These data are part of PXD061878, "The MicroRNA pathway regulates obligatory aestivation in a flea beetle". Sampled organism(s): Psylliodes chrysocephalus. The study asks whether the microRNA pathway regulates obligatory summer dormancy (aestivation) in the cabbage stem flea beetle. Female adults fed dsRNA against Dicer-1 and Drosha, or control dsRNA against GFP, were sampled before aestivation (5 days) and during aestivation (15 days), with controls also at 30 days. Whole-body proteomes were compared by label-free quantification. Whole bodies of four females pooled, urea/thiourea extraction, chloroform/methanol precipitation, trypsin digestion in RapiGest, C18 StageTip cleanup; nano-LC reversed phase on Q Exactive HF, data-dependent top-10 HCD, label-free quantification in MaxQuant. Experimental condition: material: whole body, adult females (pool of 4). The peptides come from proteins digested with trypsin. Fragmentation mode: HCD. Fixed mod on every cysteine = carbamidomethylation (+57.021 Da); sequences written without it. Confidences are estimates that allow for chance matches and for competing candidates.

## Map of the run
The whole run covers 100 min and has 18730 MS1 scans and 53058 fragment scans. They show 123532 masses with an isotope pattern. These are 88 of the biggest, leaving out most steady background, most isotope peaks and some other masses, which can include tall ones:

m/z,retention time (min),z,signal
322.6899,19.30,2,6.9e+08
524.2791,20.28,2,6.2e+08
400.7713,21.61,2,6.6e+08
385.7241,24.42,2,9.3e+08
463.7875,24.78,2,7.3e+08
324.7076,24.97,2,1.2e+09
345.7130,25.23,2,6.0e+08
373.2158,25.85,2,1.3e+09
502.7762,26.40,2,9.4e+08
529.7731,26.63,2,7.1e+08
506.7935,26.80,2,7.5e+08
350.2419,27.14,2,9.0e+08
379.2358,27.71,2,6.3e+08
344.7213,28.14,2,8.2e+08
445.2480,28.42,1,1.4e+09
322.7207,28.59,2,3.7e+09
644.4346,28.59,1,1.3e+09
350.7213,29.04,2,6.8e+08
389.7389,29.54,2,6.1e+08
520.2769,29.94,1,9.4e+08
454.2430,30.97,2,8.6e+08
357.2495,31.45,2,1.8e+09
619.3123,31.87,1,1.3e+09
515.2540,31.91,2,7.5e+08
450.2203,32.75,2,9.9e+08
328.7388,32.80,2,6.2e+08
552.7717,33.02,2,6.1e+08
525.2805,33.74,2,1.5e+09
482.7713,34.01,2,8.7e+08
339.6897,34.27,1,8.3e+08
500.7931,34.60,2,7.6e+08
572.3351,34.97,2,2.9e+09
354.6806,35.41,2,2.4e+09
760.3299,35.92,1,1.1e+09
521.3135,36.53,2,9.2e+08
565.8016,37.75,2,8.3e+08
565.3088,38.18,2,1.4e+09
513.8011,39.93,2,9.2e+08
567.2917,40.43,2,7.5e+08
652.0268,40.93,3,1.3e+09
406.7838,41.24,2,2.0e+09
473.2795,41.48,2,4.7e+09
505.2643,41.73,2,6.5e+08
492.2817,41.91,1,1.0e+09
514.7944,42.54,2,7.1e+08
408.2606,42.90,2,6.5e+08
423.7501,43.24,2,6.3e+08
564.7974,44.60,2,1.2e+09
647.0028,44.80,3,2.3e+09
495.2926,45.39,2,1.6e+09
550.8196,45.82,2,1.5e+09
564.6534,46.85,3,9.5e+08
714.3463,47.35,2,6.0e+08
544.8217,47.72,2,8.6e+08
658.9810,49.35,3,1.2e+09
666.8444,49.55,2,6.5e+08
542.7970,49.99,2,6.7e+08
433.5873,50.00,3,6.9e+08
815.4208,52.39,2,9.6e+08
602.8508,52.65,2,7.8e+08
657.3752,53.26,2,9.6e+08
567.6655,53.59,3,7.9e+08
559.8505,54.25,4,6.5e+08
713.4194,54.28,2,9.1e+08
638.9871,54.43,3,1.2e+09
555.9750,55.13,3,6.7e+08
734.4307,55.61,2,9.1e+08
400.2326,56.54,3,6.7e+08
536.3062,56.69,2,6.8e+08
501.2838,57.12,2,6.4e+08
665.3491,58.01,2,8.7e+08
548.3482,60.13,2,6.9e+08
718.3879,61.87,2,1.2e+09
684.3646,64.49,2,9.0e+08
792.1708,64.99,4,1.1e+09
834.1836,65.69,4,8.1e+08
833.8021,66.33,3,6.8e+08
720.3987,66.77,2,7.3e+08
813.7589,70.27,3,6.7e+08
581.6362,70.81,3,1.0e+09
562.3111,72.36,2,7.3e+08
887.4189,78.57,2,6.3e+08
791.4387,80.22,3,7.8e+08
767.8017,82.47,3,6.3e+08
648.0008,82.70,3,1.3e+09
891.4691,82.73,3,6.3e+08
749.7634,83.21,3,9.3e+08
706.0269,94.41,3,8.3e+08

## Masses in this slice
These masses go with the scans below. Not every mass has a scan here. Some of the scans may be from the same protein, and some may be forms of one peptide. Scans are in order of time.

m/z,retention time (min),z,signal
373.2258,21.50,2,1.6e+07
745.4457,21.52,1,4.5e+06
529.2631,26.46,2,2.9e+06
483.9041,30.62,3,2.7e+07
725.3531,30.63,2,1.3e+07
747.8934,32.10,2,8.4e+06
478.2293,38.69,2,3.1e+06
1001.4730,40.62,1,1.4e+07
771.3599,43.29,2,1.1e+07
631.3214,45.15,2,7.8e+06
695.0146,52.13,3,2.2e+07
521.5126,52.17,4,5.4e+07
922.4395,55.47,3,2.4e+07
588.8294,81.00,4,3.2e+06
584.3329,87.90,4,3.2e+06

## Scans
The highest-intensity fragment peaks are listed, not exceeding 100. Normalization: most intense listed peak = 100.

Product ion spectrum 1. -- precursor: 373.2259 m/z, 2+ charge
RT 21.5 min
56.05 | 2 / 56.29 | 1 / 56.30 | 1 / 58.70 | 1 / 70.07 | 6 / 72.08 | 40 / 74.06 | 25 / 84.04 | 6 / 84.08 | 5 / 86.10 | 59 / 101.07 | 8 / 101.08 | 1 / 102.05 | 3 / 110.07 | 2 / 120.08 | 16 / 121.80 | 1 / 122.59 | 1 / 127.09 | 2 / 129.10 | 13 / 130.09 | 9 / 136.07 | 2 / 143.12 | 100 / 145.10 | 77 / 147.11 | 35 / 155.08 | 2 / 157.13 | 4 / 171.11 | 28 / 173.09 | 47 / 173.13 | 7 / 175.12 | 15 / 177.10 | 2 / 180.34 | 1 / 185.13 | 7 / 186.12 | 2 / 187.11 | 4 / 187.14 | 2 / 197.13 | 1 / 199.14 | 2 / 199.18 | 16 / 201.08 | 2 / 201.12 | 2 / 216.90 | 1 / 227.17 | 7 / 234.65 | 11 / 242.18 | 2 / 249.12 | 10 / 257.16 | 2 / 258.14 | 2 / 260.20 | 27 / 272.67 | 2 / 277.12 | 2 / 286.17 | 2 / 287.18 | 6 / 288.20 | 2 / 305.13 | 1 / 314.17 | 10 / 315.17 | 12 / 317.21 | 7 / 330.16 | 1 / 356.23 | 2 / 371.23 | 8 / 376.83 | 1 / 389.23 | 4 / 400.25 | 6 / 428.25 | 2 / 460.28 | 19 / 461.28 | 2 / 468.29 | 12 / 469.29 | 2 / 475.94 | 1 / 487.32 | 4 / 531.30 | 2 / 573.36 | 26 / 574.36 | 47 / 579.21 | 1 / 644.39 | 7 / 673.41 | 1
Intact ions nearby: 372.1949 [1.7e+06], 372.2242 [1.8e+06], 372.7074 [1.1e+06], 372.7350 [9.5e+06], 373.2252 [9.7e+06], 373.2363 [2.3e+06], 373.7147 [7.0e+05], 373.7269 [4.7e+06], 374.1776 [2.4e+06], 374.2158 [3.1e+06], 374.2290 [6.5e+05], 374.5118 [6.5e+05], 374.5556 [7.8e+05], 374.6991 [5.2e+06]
Matches:
1. TALAELK | 99%
Labelled peaks: [(74.06, "a1"), (84.04, "imm E-H2O"), (84.08, "imm K-NH3"), (86.10, "imm L/I"), (102.05, "imm E"), (129.10, "y1-H2O"), (130.09, "y1-NH3"), (145.10, "a2"), (147.11, "y1"), (155.08, "b2-H2O"), (157.13, "internal-AL-CO"), (173.09, "b2"), (185.13, "internal-AL"), (201.08, "internal-AE"), (242.18, "y2-H2O"), (260.20, "y2"), (286.17, "b3"), (287.18, "y5++"), (314.17, "internal-LAE"), (371.23, "y3-H2O"), (389.23, "y3"), (460.28, "y4"), (573.36, "y5"), (644.39, "y6")]

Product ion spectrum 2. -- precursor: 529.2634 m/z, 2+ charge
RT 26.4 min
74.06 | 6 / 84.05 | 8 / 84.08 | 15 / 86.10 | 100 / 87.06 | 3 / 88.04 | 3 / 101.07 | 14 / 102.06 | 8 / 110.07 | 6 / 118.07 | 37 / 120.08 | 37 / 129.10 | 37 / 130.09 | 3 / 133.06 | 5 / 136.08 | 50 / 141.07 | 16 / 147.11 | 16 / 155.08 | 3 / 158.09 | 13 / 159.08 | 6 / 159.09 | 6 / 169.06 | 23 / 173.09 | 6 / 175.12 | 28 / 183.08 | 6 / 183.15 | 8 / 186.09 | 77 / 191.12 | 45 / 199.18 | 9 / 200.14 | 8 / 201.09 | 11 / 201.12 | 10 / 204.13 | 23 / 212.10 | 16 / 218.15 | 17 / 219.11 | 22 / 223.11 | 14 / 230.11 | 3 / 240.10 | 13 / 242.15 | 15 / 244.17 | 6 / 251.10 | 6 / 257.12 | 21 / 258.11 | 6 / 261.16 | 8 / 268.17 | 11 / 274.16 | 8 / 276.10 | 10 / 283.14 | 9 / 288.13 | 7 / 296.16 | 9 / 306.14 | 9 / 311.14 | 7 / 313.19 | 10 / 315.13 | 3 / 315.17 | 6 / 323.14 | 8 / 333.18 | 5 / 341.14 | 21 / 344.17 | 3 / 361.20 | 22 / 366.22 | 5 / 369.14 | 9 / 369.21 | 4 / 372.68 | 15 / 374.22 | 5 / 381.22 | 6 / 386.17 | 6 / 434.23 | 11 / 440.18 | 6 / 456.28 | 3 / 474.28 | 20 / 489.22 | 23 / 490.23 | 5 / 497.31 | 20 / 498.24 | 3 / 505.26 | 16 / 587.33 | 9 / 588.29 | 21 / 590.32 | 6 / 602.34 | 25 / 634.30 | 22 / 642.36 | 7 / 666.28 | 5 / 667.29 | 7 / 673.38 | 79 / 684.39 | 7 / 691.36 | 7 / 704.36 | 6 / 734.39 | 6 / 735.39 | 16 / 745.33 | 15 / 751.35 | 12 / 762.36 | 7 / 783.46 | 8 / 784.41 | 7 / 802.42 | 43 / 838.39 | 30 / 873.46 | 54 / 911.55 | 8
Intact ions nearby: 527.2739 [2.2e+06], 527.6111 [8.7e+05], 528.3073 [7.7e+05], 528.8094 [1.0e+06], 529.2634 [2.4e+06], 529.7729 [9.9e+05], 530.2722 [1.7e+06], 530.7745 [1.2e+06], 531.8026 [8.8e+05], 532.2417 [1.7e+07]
Matches:
1. (-17.03)-QALQEATEGK | 99%
Labelled peaks: [(74.06, "imm T"), (84.05, "a1"), (84.08, "imm K-NH3"), (86.10, "imm L/I"), (101.07, "imm Q"), (102.06, "imm E"), (129.10, "y1-H2O"), (130.09, "y1-NH3"), (147.11, "y1"), (155.08, "a2"), (183.08, "b2"), (204.13, "y2"), (268.17, "a3"), (296.16, "b3"), (315.17, "y3-H2O"), (333.18, "y3"), (372.68, "y7-H2O++"), (434.23, "y4"), (505.26, "y5"), (634.30, "y6"), (745.33, "y7-NH3"), (762.36, "y7")]

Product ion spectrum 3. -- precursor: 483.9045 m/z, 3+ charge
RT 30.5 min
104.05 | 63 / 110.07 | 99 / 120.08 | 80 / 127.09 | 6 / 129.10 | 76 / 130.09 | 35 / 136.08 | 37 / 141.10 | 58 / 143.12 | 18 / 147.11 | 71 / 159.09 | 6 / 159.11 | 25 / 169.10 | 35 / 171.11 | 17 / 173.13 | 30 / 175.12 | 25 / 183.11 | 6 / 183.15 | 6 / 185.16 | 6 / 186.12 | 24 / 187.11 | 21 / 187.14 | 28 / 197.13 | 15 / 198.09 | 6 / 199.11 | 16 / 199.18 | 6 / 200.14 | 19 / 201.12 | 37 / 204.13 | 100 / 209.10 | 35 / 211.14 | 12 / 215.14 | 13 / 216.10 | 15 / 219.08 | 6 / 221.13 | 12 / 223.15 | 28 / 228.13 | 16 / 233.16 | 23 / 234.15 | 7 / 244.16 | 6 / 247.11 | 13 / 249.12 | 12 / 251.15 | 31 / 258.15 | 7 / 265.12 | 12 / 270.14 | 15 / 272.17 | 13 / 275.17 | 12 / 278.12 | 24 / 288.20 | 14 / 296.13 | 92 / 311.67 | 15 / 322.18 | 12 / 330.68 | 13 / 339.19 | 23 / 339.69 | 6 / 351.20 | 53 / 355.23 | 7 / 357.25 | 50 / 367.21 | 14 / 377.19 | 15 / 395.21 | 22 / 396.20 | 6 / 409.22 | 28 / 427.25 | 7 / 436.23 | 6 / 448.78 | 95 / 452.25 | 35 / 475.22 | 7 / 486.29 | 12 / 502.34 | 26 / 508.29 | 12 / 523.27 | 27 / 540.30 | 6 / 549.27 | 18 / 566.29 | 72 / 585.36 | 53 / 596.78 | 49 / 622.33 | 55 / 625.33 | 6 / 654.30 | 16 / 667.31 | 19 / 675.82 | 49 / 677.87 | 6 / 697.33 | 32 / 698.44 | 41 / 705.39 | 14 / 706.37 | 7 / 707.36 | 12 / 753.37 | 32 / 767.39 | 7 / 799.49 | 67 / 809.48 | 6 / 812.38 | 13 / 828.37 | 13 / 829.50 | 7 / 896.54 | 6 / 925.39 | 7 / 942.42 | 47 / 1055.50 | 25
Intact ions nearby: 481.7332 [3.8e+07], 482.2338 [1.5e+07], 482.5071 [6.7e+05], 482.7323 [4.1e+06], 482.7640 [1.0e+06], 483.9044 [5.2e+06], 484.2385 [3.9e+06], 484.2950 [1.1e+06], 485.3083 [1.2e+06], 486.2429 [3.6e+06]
Matches:
1. VSAHINMMNTFGK | 99%
Labelled peaks: [(104.05, "imm M"), (110.07, "imm H"), (120.08, "imm F"), (129.10, "y1-H2O"), (130.09, "y1-NH3"), (147.11, "y1"), (159.11, "a2"), (169.10, "b2-H2O"), (186.12, "y2-H2O"), (187.11, "b2"), (198.09, "internal-NT-H2O"), (200.14, "internal-IN-CO"), (204.13, "y2"), (209.10, "internal-AH"), (216.10, "internal-NT"), (221.13, "internal-TF-CO"), (223.15, "internal-HI-CO"), (228.13, "internal-IN"), (249.12, "internal-TF"), (251.15, "internal-HI"), (258.15, "b3"), (278.12, "internal-SAH-H2O"), (296.13, "internal-SAH"), (311.67, "b6++"), (351.20, "y3"), (367.21, "a4"), (377.19, "b7++"), (395.21, "b4"), (409.22, "internal-SAHI"), (436.23, "internal-AHIN"), (452.25, "y4"), (508.29, "b5"), (566.29, "y5"), (596.78, "y10++"), (622.33, "b6"), (667.31, "y12-NH3++"), (675.82, "y12++"), (697.33, "y6"), (753.37, "b7"), (828.37, "y7"), (925.39, "y8-NH3"), (942.42, "y8"), (1055.50, "y9")]

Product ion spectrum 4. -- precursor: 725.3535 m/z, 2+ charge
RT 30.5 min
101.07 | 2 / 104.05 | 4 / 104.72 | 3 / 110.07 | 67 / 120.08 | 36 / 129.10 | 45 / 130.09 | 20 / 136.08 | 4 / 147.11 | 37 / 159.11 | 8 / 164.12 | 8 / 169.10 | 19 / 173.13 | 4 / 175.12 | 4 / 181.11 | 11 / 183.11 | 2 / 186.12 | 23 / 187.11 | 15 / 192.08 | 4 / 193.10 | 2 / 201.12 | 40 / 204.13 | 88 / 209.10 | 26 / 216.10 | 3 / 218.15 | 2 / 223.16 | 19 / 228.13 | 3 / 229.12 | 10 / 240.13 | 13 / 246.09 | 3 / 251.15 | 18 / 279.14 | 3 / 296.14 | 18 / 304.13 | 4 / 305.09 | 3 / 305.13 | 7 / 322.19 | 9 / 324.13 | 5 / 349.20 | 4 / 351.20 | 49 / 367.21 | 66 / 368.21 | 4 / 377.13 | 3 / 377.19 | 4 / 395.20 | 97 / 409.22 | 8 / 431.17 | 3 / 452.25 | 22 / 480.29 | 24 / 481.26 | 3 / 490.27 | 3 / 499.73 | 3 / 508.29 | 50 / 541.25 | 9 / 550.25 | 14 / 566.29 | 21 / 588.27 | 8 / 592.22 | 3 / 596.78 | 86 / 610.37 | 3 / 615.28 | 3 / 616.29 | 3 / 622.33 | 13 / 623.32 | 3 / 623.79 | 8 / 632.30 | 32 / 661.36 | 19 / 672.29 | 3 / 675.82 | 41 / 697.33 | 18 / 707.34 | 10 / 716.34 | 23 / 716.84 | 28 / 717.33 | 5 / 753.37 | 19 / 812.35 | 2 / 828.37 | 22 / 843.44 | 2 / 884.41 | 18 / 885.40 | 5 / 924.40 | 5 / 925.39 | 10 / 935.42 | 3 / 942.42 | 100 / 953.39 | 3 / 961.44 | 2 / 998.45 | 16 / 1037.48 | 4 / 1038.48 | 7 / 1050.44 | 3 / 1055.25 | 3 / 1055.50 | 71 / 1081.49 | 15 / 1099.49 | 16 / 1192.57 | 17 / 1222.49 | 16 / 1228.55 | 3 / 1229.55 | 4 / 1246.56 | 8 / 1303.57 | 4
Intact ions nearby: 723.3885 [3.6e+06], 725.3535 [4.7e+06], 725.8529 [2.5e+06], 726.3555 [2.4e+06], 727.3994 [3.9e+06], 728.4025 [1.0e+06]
The same neutral mass as scan 3, at another charge and at about the same time. Recurring here: that scan's y4, y5, y6, y7, y8, y9, y10++ and y12++.
Matches:
1. VSAHINMMNTFGK | 99%
Labelled peaks: [(104.05, "imm M"), (110.07, "imm H"), (120.08, "imm F"), (129.10, "y1-H2O"), (130.09, "y1-NH3"), (147.11, "y1"), (159.11, "a2"), (169.10, "b2-H2O"), (181.11, "internal-AH-CO"), (186.12, "y2-H2O"), (187.11, "b2"), (204.13, "y2"), (209.10, "internal-AH"), (216.10, "internal-NT"), (223.16, "internal-HI-CO"), (228.13, "internal-IN"), (240.13, "b3-H2O"), (246.09, "internal-NM"), (251.15, "internal-HI"), (296.14, "internal-SAH"), (322.19, "internal-AHI"), (351.20, "y3"), (367.21, "a4"), (377.13, "internal-NMM"), (377.19, "b7++"), (395.20, "b4"), (409.22, "internal-SAHI"), (452.25, "y4"), (480.29, "a5"), (490.27, "b5-H2O"), (499.73, "b9++"), (508.29, "b5"), (541.25, "b10-H2O++"), (550.25, "b10++"), (566.29, "y5"), (588.27, "y10-NH3++"), (596.78, "y10++"), (615.28, "b11-NH3++"), (622.33, "b6"), (623.79, "b11++"), (632.30, "y11++"), (675.82, "y12++"), (697.33, "y6"), (716.34, "p-H2O++"), (716.84, "p-NH3++"), (753.37, "b7"), (828.37, "y7"), (884.41, "b8"), (924.40, "y8-H2O"), (925.39, "y8-NH3"), (942.42, "y8"), (998.45, "b9"), (1037.48, "y9-H2O"), (1038.48, "y9-NH3"), (1055.50, "y9"), (1081.49, "b10-H2O"), (1099.49, "b10"), (1192.57, "y10"), (1228.55, "b11-H2O"), (1229.55, "b11-NH3"), (1246.56, "b11")]

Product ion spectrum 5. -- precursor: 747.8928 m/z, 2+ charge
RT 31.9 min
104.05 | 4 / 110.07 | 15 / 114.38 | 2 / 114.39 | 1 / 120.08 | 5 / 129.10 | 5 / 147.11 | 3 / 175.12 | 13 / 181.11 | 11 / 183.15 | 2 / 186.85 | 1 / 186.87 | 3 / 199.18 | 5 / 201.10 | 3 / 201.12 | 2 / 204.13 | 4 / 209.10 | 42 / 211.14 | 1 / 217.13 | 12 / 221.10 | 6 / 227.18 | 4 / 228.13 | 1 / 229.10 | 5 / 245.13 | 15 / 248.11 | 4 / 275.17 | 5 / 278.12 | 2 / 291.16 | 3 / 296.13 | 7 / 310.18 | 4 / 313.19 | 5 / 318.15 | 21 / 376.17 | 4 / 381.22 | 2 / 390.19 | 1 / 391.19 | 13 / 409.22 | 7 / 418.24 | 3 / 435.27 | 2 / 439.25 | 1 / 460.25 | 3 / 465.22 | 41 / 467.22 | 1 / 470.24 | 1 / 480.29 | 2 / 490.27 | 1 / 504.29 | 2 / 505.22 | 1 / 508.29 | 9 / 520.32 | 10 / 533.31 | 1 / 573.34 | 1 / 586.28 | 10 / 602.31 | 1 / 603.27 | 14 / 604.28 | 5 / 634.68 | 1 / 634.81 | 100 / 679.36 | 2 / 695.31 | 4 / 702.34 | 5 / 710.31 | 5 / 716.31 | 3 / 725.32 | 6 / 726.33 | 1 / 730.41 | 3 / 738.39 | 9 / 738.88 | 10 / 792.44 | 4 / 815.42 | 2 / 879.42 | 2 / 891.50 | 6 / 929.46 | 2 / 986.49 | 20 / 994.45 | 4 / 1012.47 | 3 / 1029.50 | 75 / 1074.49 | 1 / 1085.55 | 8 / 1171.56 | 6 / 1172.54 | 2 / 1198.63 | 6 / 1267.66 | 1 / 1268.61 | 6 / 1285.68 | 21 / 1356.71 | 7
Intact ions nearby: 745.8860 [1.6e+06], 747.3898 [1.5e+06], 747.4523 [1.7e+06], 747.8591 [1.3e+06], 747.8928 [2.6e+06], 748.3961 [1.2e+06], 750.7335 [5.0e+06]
Matches:
1. HASLVGNLVPDSER as its M+1 isotope | 99%
Labelled peaks: [(110.07, "imm H"), (175.12, "y1"), (181.11, "a2"), (209.10, "b2"), (278.12, "b3-H2O"), (296.13, "b3"), (381.22, "a4"), (391.19, "y3"), (409.22, "b4"), (480.29, "a5"), (490.27, "b5-H2O"), (508.29, "b5"), (603.27, "y5"), (679.36, "b7"), (702.34, "y6"), (738.39, "p-H2O++"), (738.88, "p-H2O++ iso1"), (792.44, "b8"), (815.42, "y7"), (891.50, "b9"), (986.49, "y9"), (1085.55, "y10"), (1198.63, "y11"), (1267.66, "y12-H2O"), (1285.68, "y12"), (1356.71, "y13")]

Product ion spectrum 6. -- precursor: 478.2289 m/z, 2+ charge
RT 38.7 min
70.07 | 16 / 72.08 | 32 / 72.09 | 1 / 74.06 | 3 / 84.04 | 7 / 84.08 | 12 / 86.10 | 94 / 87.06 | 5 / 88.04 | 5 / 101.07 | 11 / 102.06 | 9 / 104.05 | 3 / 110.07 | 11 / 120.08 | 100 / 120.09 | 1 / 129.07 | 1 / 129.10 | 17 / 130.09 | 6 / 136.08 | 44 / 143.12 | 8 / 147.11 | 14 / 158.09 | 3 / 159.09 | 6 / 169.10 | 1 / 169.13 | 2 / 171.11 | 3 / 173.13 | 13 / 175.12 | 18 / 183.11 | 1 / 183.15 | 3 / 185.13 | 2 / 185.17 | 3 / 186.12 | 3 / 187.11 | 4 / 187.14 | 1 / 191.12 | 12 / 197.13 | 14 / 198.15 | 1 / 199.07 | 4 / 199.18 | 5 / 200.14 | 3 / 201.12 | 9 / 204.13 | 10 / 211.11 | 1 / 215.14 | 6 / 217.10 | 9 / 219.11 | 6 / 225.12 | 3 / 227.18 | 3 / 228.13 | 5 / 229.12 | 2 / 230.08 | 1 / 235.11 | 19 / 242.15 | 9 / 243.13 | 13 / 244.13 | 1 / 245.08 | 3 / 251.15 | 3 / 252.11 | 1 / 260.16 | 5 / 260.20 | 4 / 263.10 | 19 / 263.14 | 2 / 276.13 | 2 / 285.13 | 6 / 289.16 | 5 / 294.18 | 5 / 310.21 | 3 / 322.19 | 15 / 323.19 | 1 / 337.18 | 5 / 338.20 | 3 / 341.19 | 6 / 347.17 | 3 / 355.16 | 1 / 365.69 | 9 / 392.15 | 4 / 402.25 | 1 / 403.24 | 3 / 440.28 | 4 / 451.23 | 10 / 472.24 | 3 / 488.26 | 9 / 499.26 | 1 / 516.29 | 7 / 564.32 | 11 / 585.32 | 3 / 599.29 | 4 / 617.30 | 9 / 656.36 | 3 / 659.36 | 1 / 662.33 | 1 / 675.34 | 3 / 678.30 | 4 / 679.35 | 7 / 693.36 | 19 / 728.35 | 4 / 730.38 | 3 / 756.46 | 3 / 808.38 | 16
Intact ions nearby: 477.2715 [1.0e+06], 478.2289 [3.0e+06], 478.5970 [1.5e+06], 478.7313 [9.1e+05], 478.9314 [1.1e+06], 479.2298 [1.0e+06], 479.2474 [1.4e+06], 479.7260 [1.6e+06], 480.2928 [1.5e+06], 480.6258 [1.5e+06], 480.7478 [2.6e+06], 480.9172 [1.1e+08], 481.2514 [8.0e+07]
Matches:
1. FDELEFR | 99%
Labelled peaks: [(84.04, "imm E-H2O"), (86.10, "imm L/I"), (88.04, "imm D"), (102.06, "imm E"), (120.08, "imm F"), (158.09, "y1-NH3"), (175.12, "y1"), (235.11, "a2"), (263.10, "b2"), (322.19, "y2"), (392.15, "b3"), (451.23, "y3"), (564.32, "y4"), (675.34, "y5-H2O"), (693.36, "y5"), (808.38, "y6")]
Probable co-eluting peptide: KDDLLAVYNQVR (3+, m/z 478.60): b2 244.13, y3 402.25, b4 472.24, y4 516.29, b6 656.36, y5 679.35

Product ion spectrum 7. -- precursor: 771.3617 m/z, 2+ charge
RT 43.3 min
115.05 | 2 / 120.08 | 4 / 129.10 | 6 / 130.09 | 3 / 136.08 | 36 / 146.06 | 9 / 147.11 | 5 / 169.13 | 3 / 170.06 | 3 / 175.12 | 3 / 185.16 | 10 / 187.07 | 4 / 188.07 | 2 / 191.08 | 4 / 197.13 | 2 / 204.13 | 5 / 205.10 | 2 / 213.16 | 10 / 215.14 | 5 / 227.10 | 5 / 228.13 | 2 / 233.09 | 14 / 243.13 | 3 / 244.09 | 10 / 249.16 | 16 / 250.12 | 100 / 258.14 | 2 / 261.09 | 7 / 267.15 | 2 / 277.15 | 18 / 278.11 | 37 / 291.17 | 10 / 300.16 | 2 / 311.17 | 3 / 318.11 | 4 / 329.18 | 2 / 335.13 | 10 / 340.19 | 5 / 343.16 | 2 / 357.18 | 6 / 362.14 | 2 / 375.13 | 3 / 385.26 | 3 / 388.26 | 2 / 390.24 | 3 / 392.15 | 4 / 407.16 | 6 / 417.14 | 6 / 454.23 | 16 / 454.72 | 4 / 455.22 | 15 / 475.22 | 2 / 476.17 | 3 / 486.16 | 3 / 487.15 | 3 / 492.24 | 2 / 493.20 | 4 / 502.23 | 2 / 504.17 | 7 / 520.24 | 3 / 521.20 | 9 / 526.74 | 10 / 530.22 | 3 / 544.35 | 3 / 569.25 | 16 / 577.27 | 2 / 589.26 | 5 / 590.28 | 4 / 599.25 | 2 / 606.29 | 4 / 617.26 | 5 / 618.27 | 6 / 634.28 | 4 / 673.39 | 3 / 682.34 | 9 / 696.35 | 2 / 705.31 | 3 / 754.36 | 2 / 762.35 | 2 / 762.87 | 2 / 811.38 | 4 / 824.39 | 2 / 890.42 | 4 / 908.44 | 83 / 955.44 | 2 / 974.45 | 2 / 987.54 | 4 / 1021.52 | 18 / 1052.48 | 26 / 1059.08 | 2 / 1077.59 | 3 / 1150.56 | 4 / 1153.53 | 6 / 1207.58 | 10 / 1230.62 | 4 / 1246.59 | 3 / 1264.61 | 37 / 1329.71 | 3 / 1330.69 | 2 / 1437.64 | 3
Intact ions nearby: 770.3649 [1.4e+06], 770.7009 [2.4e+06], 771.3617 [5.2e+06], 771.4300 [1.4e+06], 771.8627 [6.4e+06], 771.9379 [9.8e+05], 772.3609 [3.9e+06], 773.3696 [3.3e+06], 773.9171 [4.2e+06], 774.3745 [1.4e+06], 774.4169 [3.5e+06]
Matches:
1. NYGGELPEIDYSGK | 99%
Labelled peaks: [(115.05, "internal-GG"), (129.10, "y1-H2O"), (130.09, "y1-NH3"), (136.08, "imm Y"), (147.11, "y1"), (187.07, "internal-GE"), (204.13, "y2"), (215.14, "internal-EL-CO"), (227.10, "internal-PE"), (243.13, "internal-EL"), (244.09, "internal-GGE"), (250.12, "a2"), (261.09, "b2-NH3"), (278.11, "b2"), (291.17, "y3"), (300.16, "internal-GEL"), (318.11, "b3-NH3"), (335.13, "b3"), (340.19, "internal-ELP"), (357.18, "internal-GGEL"), (375.13, "b4-NH3"), (392.15, "b4"), (407.16, "internal-YGGE"), (454.23, "y4"), (454.72, "y8++"), (455.22, "internal-PEID"), (493.20, "a5"), (504.17, "b5-NH3"), (521.20, "b5"), (569.25, "y5"), (606.29, "a6"), (617.26, "b6-NH3"), (618.27, "internal-PEIDY"), (634.28, "b6"), (682.34, "y6"), (705.31, "internal-PEIDYS"), (762.35, "p-H2O++"), (811.38, "y7"), (890.42, "y8-H2O"), (908.44, "y8"), (1021.52, "y9"), (1150.56, "y10"), (1207.58, "y11"), (1246.59, "y12-H2O"), (1264.61, "y12")]

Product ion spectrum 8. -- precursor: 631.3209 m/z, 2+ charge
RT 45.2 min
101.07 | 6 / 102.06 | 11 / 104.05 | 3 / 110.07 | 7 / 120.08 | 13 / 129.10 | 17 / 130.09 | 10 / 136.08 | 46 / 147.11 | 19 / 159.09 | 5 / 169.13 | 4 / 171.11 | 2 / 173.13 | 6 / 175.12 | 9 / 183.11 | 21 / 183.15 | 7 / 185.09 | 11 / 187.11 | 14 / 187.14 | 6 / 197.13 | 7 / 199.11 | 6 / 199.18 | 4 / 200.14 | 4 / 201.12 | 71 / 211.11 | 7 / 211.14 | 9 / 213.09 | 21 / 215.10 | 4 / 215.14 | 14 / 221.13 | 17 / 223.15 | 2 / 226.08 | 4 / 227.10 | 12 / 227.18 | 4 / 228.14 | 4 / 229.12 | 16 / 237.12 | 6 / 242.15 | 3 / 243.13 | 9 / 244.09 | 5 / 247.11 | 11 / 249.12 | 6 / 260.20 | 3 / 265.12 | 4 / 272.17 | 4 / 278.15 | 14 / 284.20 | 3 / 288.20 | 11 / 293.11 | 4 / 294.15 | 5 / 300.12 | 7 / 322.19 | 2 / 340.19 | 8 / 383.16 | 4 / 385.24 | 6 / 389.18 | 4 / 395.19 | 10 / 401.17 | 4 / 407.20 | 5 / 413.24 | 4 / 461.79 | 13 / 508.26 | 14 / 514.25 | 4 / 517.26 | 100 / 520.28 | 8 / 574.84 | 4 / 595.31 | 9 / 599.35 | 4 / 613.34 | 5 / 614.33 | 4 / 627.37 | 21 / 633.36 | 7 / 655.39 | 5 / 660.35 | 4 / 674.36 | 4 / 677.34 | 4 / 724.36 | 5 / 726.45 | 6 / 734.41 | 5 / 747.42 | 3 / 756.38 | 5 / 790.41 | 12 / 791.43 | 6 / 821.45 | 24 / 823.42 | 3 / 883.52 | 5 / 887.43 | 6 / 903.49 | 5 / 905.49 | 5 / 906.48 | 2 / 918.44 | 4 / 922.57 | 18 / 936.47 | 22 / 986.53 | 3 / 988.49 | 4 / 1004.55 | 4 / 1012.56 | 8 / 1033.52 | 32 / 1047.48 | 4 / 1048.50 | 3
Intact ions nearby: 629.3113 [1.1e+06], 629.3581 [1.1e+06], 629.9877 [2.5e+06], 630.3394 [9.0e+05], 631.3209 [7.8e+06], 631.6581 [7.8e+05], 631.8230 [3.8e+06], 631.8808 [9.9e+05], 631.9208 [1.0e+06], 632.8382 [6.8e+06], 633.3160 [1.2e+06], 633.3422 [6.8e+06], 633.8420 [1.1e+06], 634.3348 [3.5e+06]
Matches:
1. EVPDSTLLEMK | 99%
Labelled peaks: [(102.06, "a1"), (104.05, "imm M"), (129.10, "y1-H2O"), (130.09, "y1-NH3"), (147.11, "y1"), (201.12, "a2"), (211.11, "b2-H2O"), (229.12, "b2"), (278.15, "y2"), (300.12, "internal-PDS"), (389.18, "y3-H2O"), (401.17, "internal-PDST"), (407.20, "y3"), (508.26, "y9-H2O++"), (514.25, "internal-PDSTL"), (517.26, "y9++"), (520.28, "y4"), (633.36, "y5"), (724.36, "b7-H2O"), (734.41, "y6"), (821.45, "y7"), (936.47, "y8"), (1033.52, "y9")]

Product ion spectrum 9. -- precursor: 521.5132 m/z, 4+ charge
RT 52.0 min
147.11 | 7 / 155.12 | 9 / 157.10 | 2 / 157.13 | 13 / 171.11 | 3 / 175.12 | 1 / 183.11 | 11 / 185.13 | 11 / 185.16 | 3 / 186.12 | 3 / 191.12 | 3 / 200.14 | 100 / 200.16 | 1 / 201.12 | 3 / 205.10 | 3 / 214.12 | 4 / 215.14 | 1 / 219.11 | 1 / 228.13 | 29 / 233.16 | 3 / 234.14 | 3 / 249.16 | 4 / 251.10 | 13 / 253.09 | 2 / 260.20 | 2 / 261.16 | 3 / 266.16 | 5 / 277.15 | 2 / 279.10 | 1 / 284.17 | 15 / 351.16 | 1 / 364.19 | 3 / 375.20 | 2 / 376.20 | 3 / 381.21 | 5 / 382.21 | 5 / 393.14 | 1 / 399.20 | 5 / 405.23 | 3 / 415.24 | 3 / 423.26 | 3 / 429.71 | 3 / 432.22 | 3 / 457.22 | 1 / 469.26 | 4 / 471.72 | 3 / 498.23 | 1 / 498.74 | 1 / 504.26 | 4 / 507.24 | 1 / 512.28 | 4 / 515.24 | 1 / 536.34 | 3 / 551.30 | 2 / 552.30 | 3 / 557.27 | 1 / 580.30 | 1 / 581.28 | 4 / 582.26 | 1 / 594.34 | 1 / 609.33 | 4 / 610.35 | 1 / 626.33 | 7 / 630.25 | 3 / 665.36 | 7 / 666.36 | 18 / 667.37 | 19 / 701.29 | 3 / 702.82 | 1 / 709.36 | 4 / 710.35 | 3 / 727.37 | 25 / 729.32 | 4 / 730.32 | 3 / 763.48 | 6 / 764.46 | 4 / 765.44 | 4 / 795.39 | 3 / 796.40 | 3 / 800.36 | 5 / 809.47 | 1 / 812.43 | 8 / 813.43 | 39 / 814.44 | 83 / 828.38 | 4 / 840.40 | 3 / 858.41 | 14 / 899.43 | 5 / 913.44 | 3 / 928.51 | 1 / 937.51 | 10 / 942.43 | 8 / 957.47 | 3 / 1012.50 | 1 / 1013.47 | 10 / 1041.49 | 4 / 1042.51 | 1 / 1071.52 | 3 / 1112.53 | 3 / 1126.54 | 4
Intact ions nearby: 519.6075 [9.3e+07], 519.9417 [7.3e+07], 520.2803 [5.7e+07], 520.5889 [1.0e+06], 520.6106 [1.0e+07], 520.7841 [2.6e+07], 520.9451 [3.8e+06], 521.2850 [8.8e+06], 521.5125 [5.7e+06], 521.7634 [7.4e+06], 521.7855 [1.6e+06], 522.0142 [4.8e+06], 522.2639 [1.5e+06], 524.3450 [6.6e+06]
Matches:
1. IAFTEHDVVNVMTNLDHK | 99%
Labelled peaks: [(147.11, "y1"), (157.13, "a2"), (185.13, "b2"), (266.16, "y2-H2O"), (284.17, "y2"), (364.19, "y6++"), (399.20, "y3"), (415.24, "b4-H2O"), (429.71, "y7++"), (457.22, "b8++"), (512.28, "y4"), (626.33, "y5"), (709.36, "y6-H2O"), (710.35, "y6-NH3"), (727.37, "y6"), (840.40, "y7-H2O"), (858.41, "y7"), (913.44, "b8"), (957.47, "y8"), (1012.50, "b9"), (1071.52, "y9"), (1126.54, "b10")]

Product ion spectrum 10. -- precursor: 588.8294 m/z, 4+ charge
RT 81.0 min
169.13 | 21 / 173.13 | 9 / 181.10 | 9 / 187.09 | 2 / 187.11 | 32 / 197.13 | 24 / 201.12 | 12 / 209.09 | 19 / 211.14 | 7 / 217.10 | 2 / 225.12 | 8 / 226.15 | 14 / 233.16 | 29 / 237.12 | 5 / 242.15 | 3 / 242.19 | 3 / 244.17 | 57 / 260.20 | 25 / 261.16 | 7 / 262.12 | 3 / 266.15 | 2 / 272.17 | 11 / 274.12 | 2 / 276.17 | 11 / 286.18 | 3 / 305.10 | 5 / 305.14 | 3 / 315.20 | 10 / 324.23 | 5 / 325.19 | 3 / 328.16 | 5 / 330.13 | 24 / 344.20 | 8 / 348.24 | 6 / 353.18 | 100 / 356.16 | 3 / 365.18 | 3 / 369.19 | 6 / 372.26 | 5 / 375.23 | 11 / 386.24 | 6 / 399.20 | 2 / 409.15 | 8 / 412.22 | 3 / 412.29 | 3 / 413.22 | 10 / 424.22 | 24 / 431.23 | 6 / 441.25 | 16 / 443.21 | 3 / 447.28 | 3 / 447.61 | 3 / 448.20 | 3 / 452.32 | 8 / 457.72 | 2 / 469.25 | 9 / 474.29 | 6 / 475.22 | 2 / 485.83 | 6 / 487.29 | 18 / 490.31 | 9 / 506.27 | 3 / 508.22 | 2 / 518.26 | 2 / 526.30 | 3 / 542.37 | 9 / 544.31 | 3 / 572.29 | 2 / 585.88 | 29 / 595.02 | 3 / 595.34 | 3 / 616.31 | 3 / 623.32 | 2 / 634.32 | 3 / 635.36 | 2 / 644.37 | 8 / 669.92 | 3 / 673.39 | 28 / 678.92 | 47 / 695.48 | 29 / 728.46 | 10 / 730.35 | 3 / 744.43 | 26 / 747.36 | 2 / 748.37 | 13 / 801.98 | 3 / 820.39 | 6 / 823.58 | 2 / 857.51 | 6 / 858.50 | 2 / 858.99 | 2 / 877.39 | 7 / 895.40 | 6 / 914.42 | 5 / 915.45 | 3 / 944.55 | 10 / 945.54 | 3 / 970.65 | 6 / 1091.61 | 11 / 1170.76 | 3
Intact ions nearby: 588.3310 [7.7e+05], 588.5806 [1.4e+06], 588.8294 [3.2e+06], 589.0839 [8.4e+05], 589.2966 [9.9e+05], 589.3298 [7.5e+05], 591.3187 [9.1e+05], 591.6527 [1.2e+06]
Matches:
1. EPFIFNM(+15.99)VWSLFKPLLKPK as its M+2 isotope | 90%
Labelled peaks: [(209.09, "b2-H2O"), (226.15, "y2-H2O"), (244.17, "y2"), (324.23, "internal-PLL"), (348.24, "y6++"), (356.16, "b3-H2O"), (372.26, "y3"), (409.15, "internal-FNM(+15.99)"), (412.29, "y7++"), (452.32, "internal-KPLL"), (469.25, "b4-H2O"), (485.83, "y8++"), (508.22, "internal-FNM(+15.99)V"), (542.37, "y9++"), (585.88, "y10++"), (616.31, "b5-H2O"), (634.32, "b5"), (669.92, "y11-H2O++"), (678.92, "y11++"), (695.48, "y6"), (728.46, "y12++"), (730.35, "b6-H2O"), (748.37, "b6"), (801.98, "y13++"), (823.58, "y7"), (858.99, "y14++"), (877.39, "b7-H2O"), (895.40, "b7"), (970.65, "y8"), (1170.76, "y10")]

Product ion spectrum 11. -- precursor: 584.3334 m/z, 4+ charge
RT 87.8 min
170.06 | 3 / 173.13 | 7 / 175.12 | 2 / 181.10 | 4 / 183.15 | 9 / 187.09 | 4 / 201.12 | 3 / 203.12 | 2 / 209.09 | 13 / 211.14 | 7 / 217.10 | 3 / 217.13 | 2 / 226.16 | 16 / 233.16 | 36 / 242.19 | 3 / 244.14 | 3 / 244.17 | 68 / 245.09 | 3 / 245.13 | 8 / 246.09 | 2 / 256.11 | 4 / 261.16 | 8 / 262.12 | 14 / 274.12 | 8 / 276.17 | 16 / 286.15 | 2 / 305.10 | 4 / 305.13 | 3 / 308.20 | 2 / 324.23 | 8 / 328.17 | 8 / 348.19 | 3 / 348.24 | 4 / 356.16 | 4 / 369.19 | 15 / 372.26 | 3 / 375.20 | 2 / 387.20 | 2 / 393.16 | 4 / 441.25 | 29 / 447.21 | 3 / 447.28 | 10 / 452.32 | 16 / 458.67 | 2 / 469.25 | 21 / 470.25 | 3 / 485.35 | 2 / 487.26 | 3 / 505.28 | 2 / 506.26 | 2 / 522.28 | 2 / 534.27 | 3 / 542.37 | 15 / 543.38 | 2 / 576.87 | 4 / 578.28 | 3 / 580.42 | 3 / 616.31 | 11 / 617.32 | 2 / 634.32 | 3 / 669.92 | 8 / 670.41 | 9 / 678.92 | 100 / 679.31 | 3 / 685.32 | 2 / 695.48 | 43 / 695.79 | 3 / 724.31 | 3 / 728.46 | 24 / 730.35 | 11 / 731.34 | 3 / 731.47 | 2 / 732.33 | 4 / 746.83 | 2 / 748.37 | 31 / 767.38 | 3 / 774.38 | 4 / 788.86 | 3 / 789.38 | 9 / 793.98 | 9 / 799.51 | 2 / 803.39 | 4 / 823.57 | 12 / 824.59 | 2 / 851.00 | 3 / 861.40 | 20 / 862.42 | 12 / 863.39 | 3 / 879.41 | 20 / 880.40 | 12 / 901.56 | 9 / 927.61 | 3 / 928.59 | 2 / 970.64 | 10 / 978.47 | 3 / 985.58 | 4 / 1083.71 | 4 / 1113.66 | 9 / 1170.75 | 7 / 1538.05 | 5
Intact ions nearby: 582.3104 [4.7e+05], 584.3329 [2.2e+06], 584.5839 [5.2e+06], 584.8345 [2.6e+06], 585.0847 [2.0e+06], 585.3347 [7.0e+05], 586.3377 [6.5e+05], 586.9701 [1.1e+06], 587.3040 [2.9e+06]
Matches:
1. EPFIFNMVWSLFKPLLKPK | 99%
Labelled peaks: [(173.13, "internal-SL-CO"), (183.15, "internal-PL-CO"), (201.12, "internal-SL"), (209.09, "b2-H2O"), (211.14, "internal-PL"), (217.13, "internal-PF-CO"), (226.16, "y2-H2O"), (233.16, "internal-FI-CO"), (242.19, "internal-LK"), (244.17, "y2"), (245.13, "internal-PF"), (246.09, "internal-NM"), (256.11, "internal-WS-H2O"), (261.16, "internal-FI"), (262.12, "internal-FN"), (274.12, "internal-WS"), (276.17, "internal-FK"), (286.15, "internal-VW"), (324.23, "y8+++"), (348.19, "internal-SLF"), (348.24, "y6++"), (356.16, "b3-H2O"), (369.19, "internal-WSL-H2O"), (372.26, "y3"), (375.20, "internal-IFN"), (387.20, "internal-WSL"), (393.16, "internal-FNM"), (452.32, "internal-KPLL"), (469.25, "b4-H2O"), (485.35, "y4"), (487.26, "b4"), (534.27, "internal-WSLF"), (542.37, "y9++"), (576.87, "y10-H2O++"), (616.31, "b5-H2O"), (634.32, "b5"), (669.92, "y11-H2O++"), (670.41, "y11-NH3++"), (678.92, "y11++"), (695.48, "y6"), (728.46, "y12++"), (730.35, "b6-H2O"), (731.34, "b6-NH3"), (748.37, "b6"), (793.98, "y13++"), (823.57, "y7"), (851.00, "y14++"), (861.40, "b7-H2O"), (879.41, "b7"), (970.64, "y8"), (978.47, "b8"), (1083.71, "y9"), (1170.75, "y10")]

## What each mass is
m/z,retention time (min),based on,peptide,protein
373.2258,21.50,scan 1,TALAELK,CRAL-TRIO domain-containing protein (A0A9P0GCG0)
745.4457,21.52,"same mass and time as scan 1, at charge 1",TALAELK,CRAL-TRIO domain-containing protein (A0A9P0GCG0)
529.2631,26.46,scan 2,(-17.03)-QALQEATEGK,Uncharacterized protein (A0A9P0CE81)
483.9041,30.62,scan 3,VSAHINMMNTFGK,CRAL-TRIO domain-containing protein (A0A9P0GCG0)
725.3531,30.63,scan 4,VSAHINMMNTFGK,CRAL-TRIO domain-containing protein (A0A9P0GCG0)
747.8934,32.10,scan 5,HASLVGNLVPDSER as its M+1 isotope,CRAL-TRIO domain-containing protein (A0A9P0GCG0)
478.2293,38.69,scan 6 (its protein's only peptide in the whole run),FDELEFR,CHK kinase-like domain-containing protein (A0A9P0CMV3) (rests on one peptide)
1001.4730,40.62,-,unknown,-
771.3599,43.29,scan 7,NYGGELPEIDYSGK,CRAL-TRIO domain-containing protein (A0A9P0GCG0)
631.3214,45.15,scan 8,EVPDSTLLEMK,Uncharacterized protein (A0A9P0CE81)
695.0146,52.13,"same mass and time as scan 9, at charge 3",IAFTEHDVVNVMTNLDHK,CRAL-TRIO domain-containing protein (A0A9P0GCG0)
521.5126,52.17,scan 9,IAFTEHDVVNVMTNLDHK,CRAL-TRIO domain-containing protein (A0A9P0GCG0)
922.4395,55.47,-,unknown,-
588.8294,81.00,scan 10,EPFIFNM(+15.99)VWSLFKPLLKPK as its M+2 isotope,CRAL-TRIO domain-containing protein (A0A9P0GCG0)
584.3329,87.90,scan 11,EPFIFNMVWSLFKPLLKPK,CRAL-TRIO domain-containing protein (A0A9P0GCG0)

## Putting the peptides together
- Scans 1, 3, 4, 5, 7, 9, 10 and 11: 6 peptides of CRAL-TRIO domain-containing protein (PSYICH_LOCUS7455, A0A9P0GCG0). These scans cover residues 33-39, 85-116, 206-224, 251-264 and 275-287 of its 292 residues.
- Scans 2 and 8: 2 peptides of Uncharacterized protein (PSYICH_LOCUS307, A0A9P0CE81). These scans cover residues 25-45 of its 282 residues.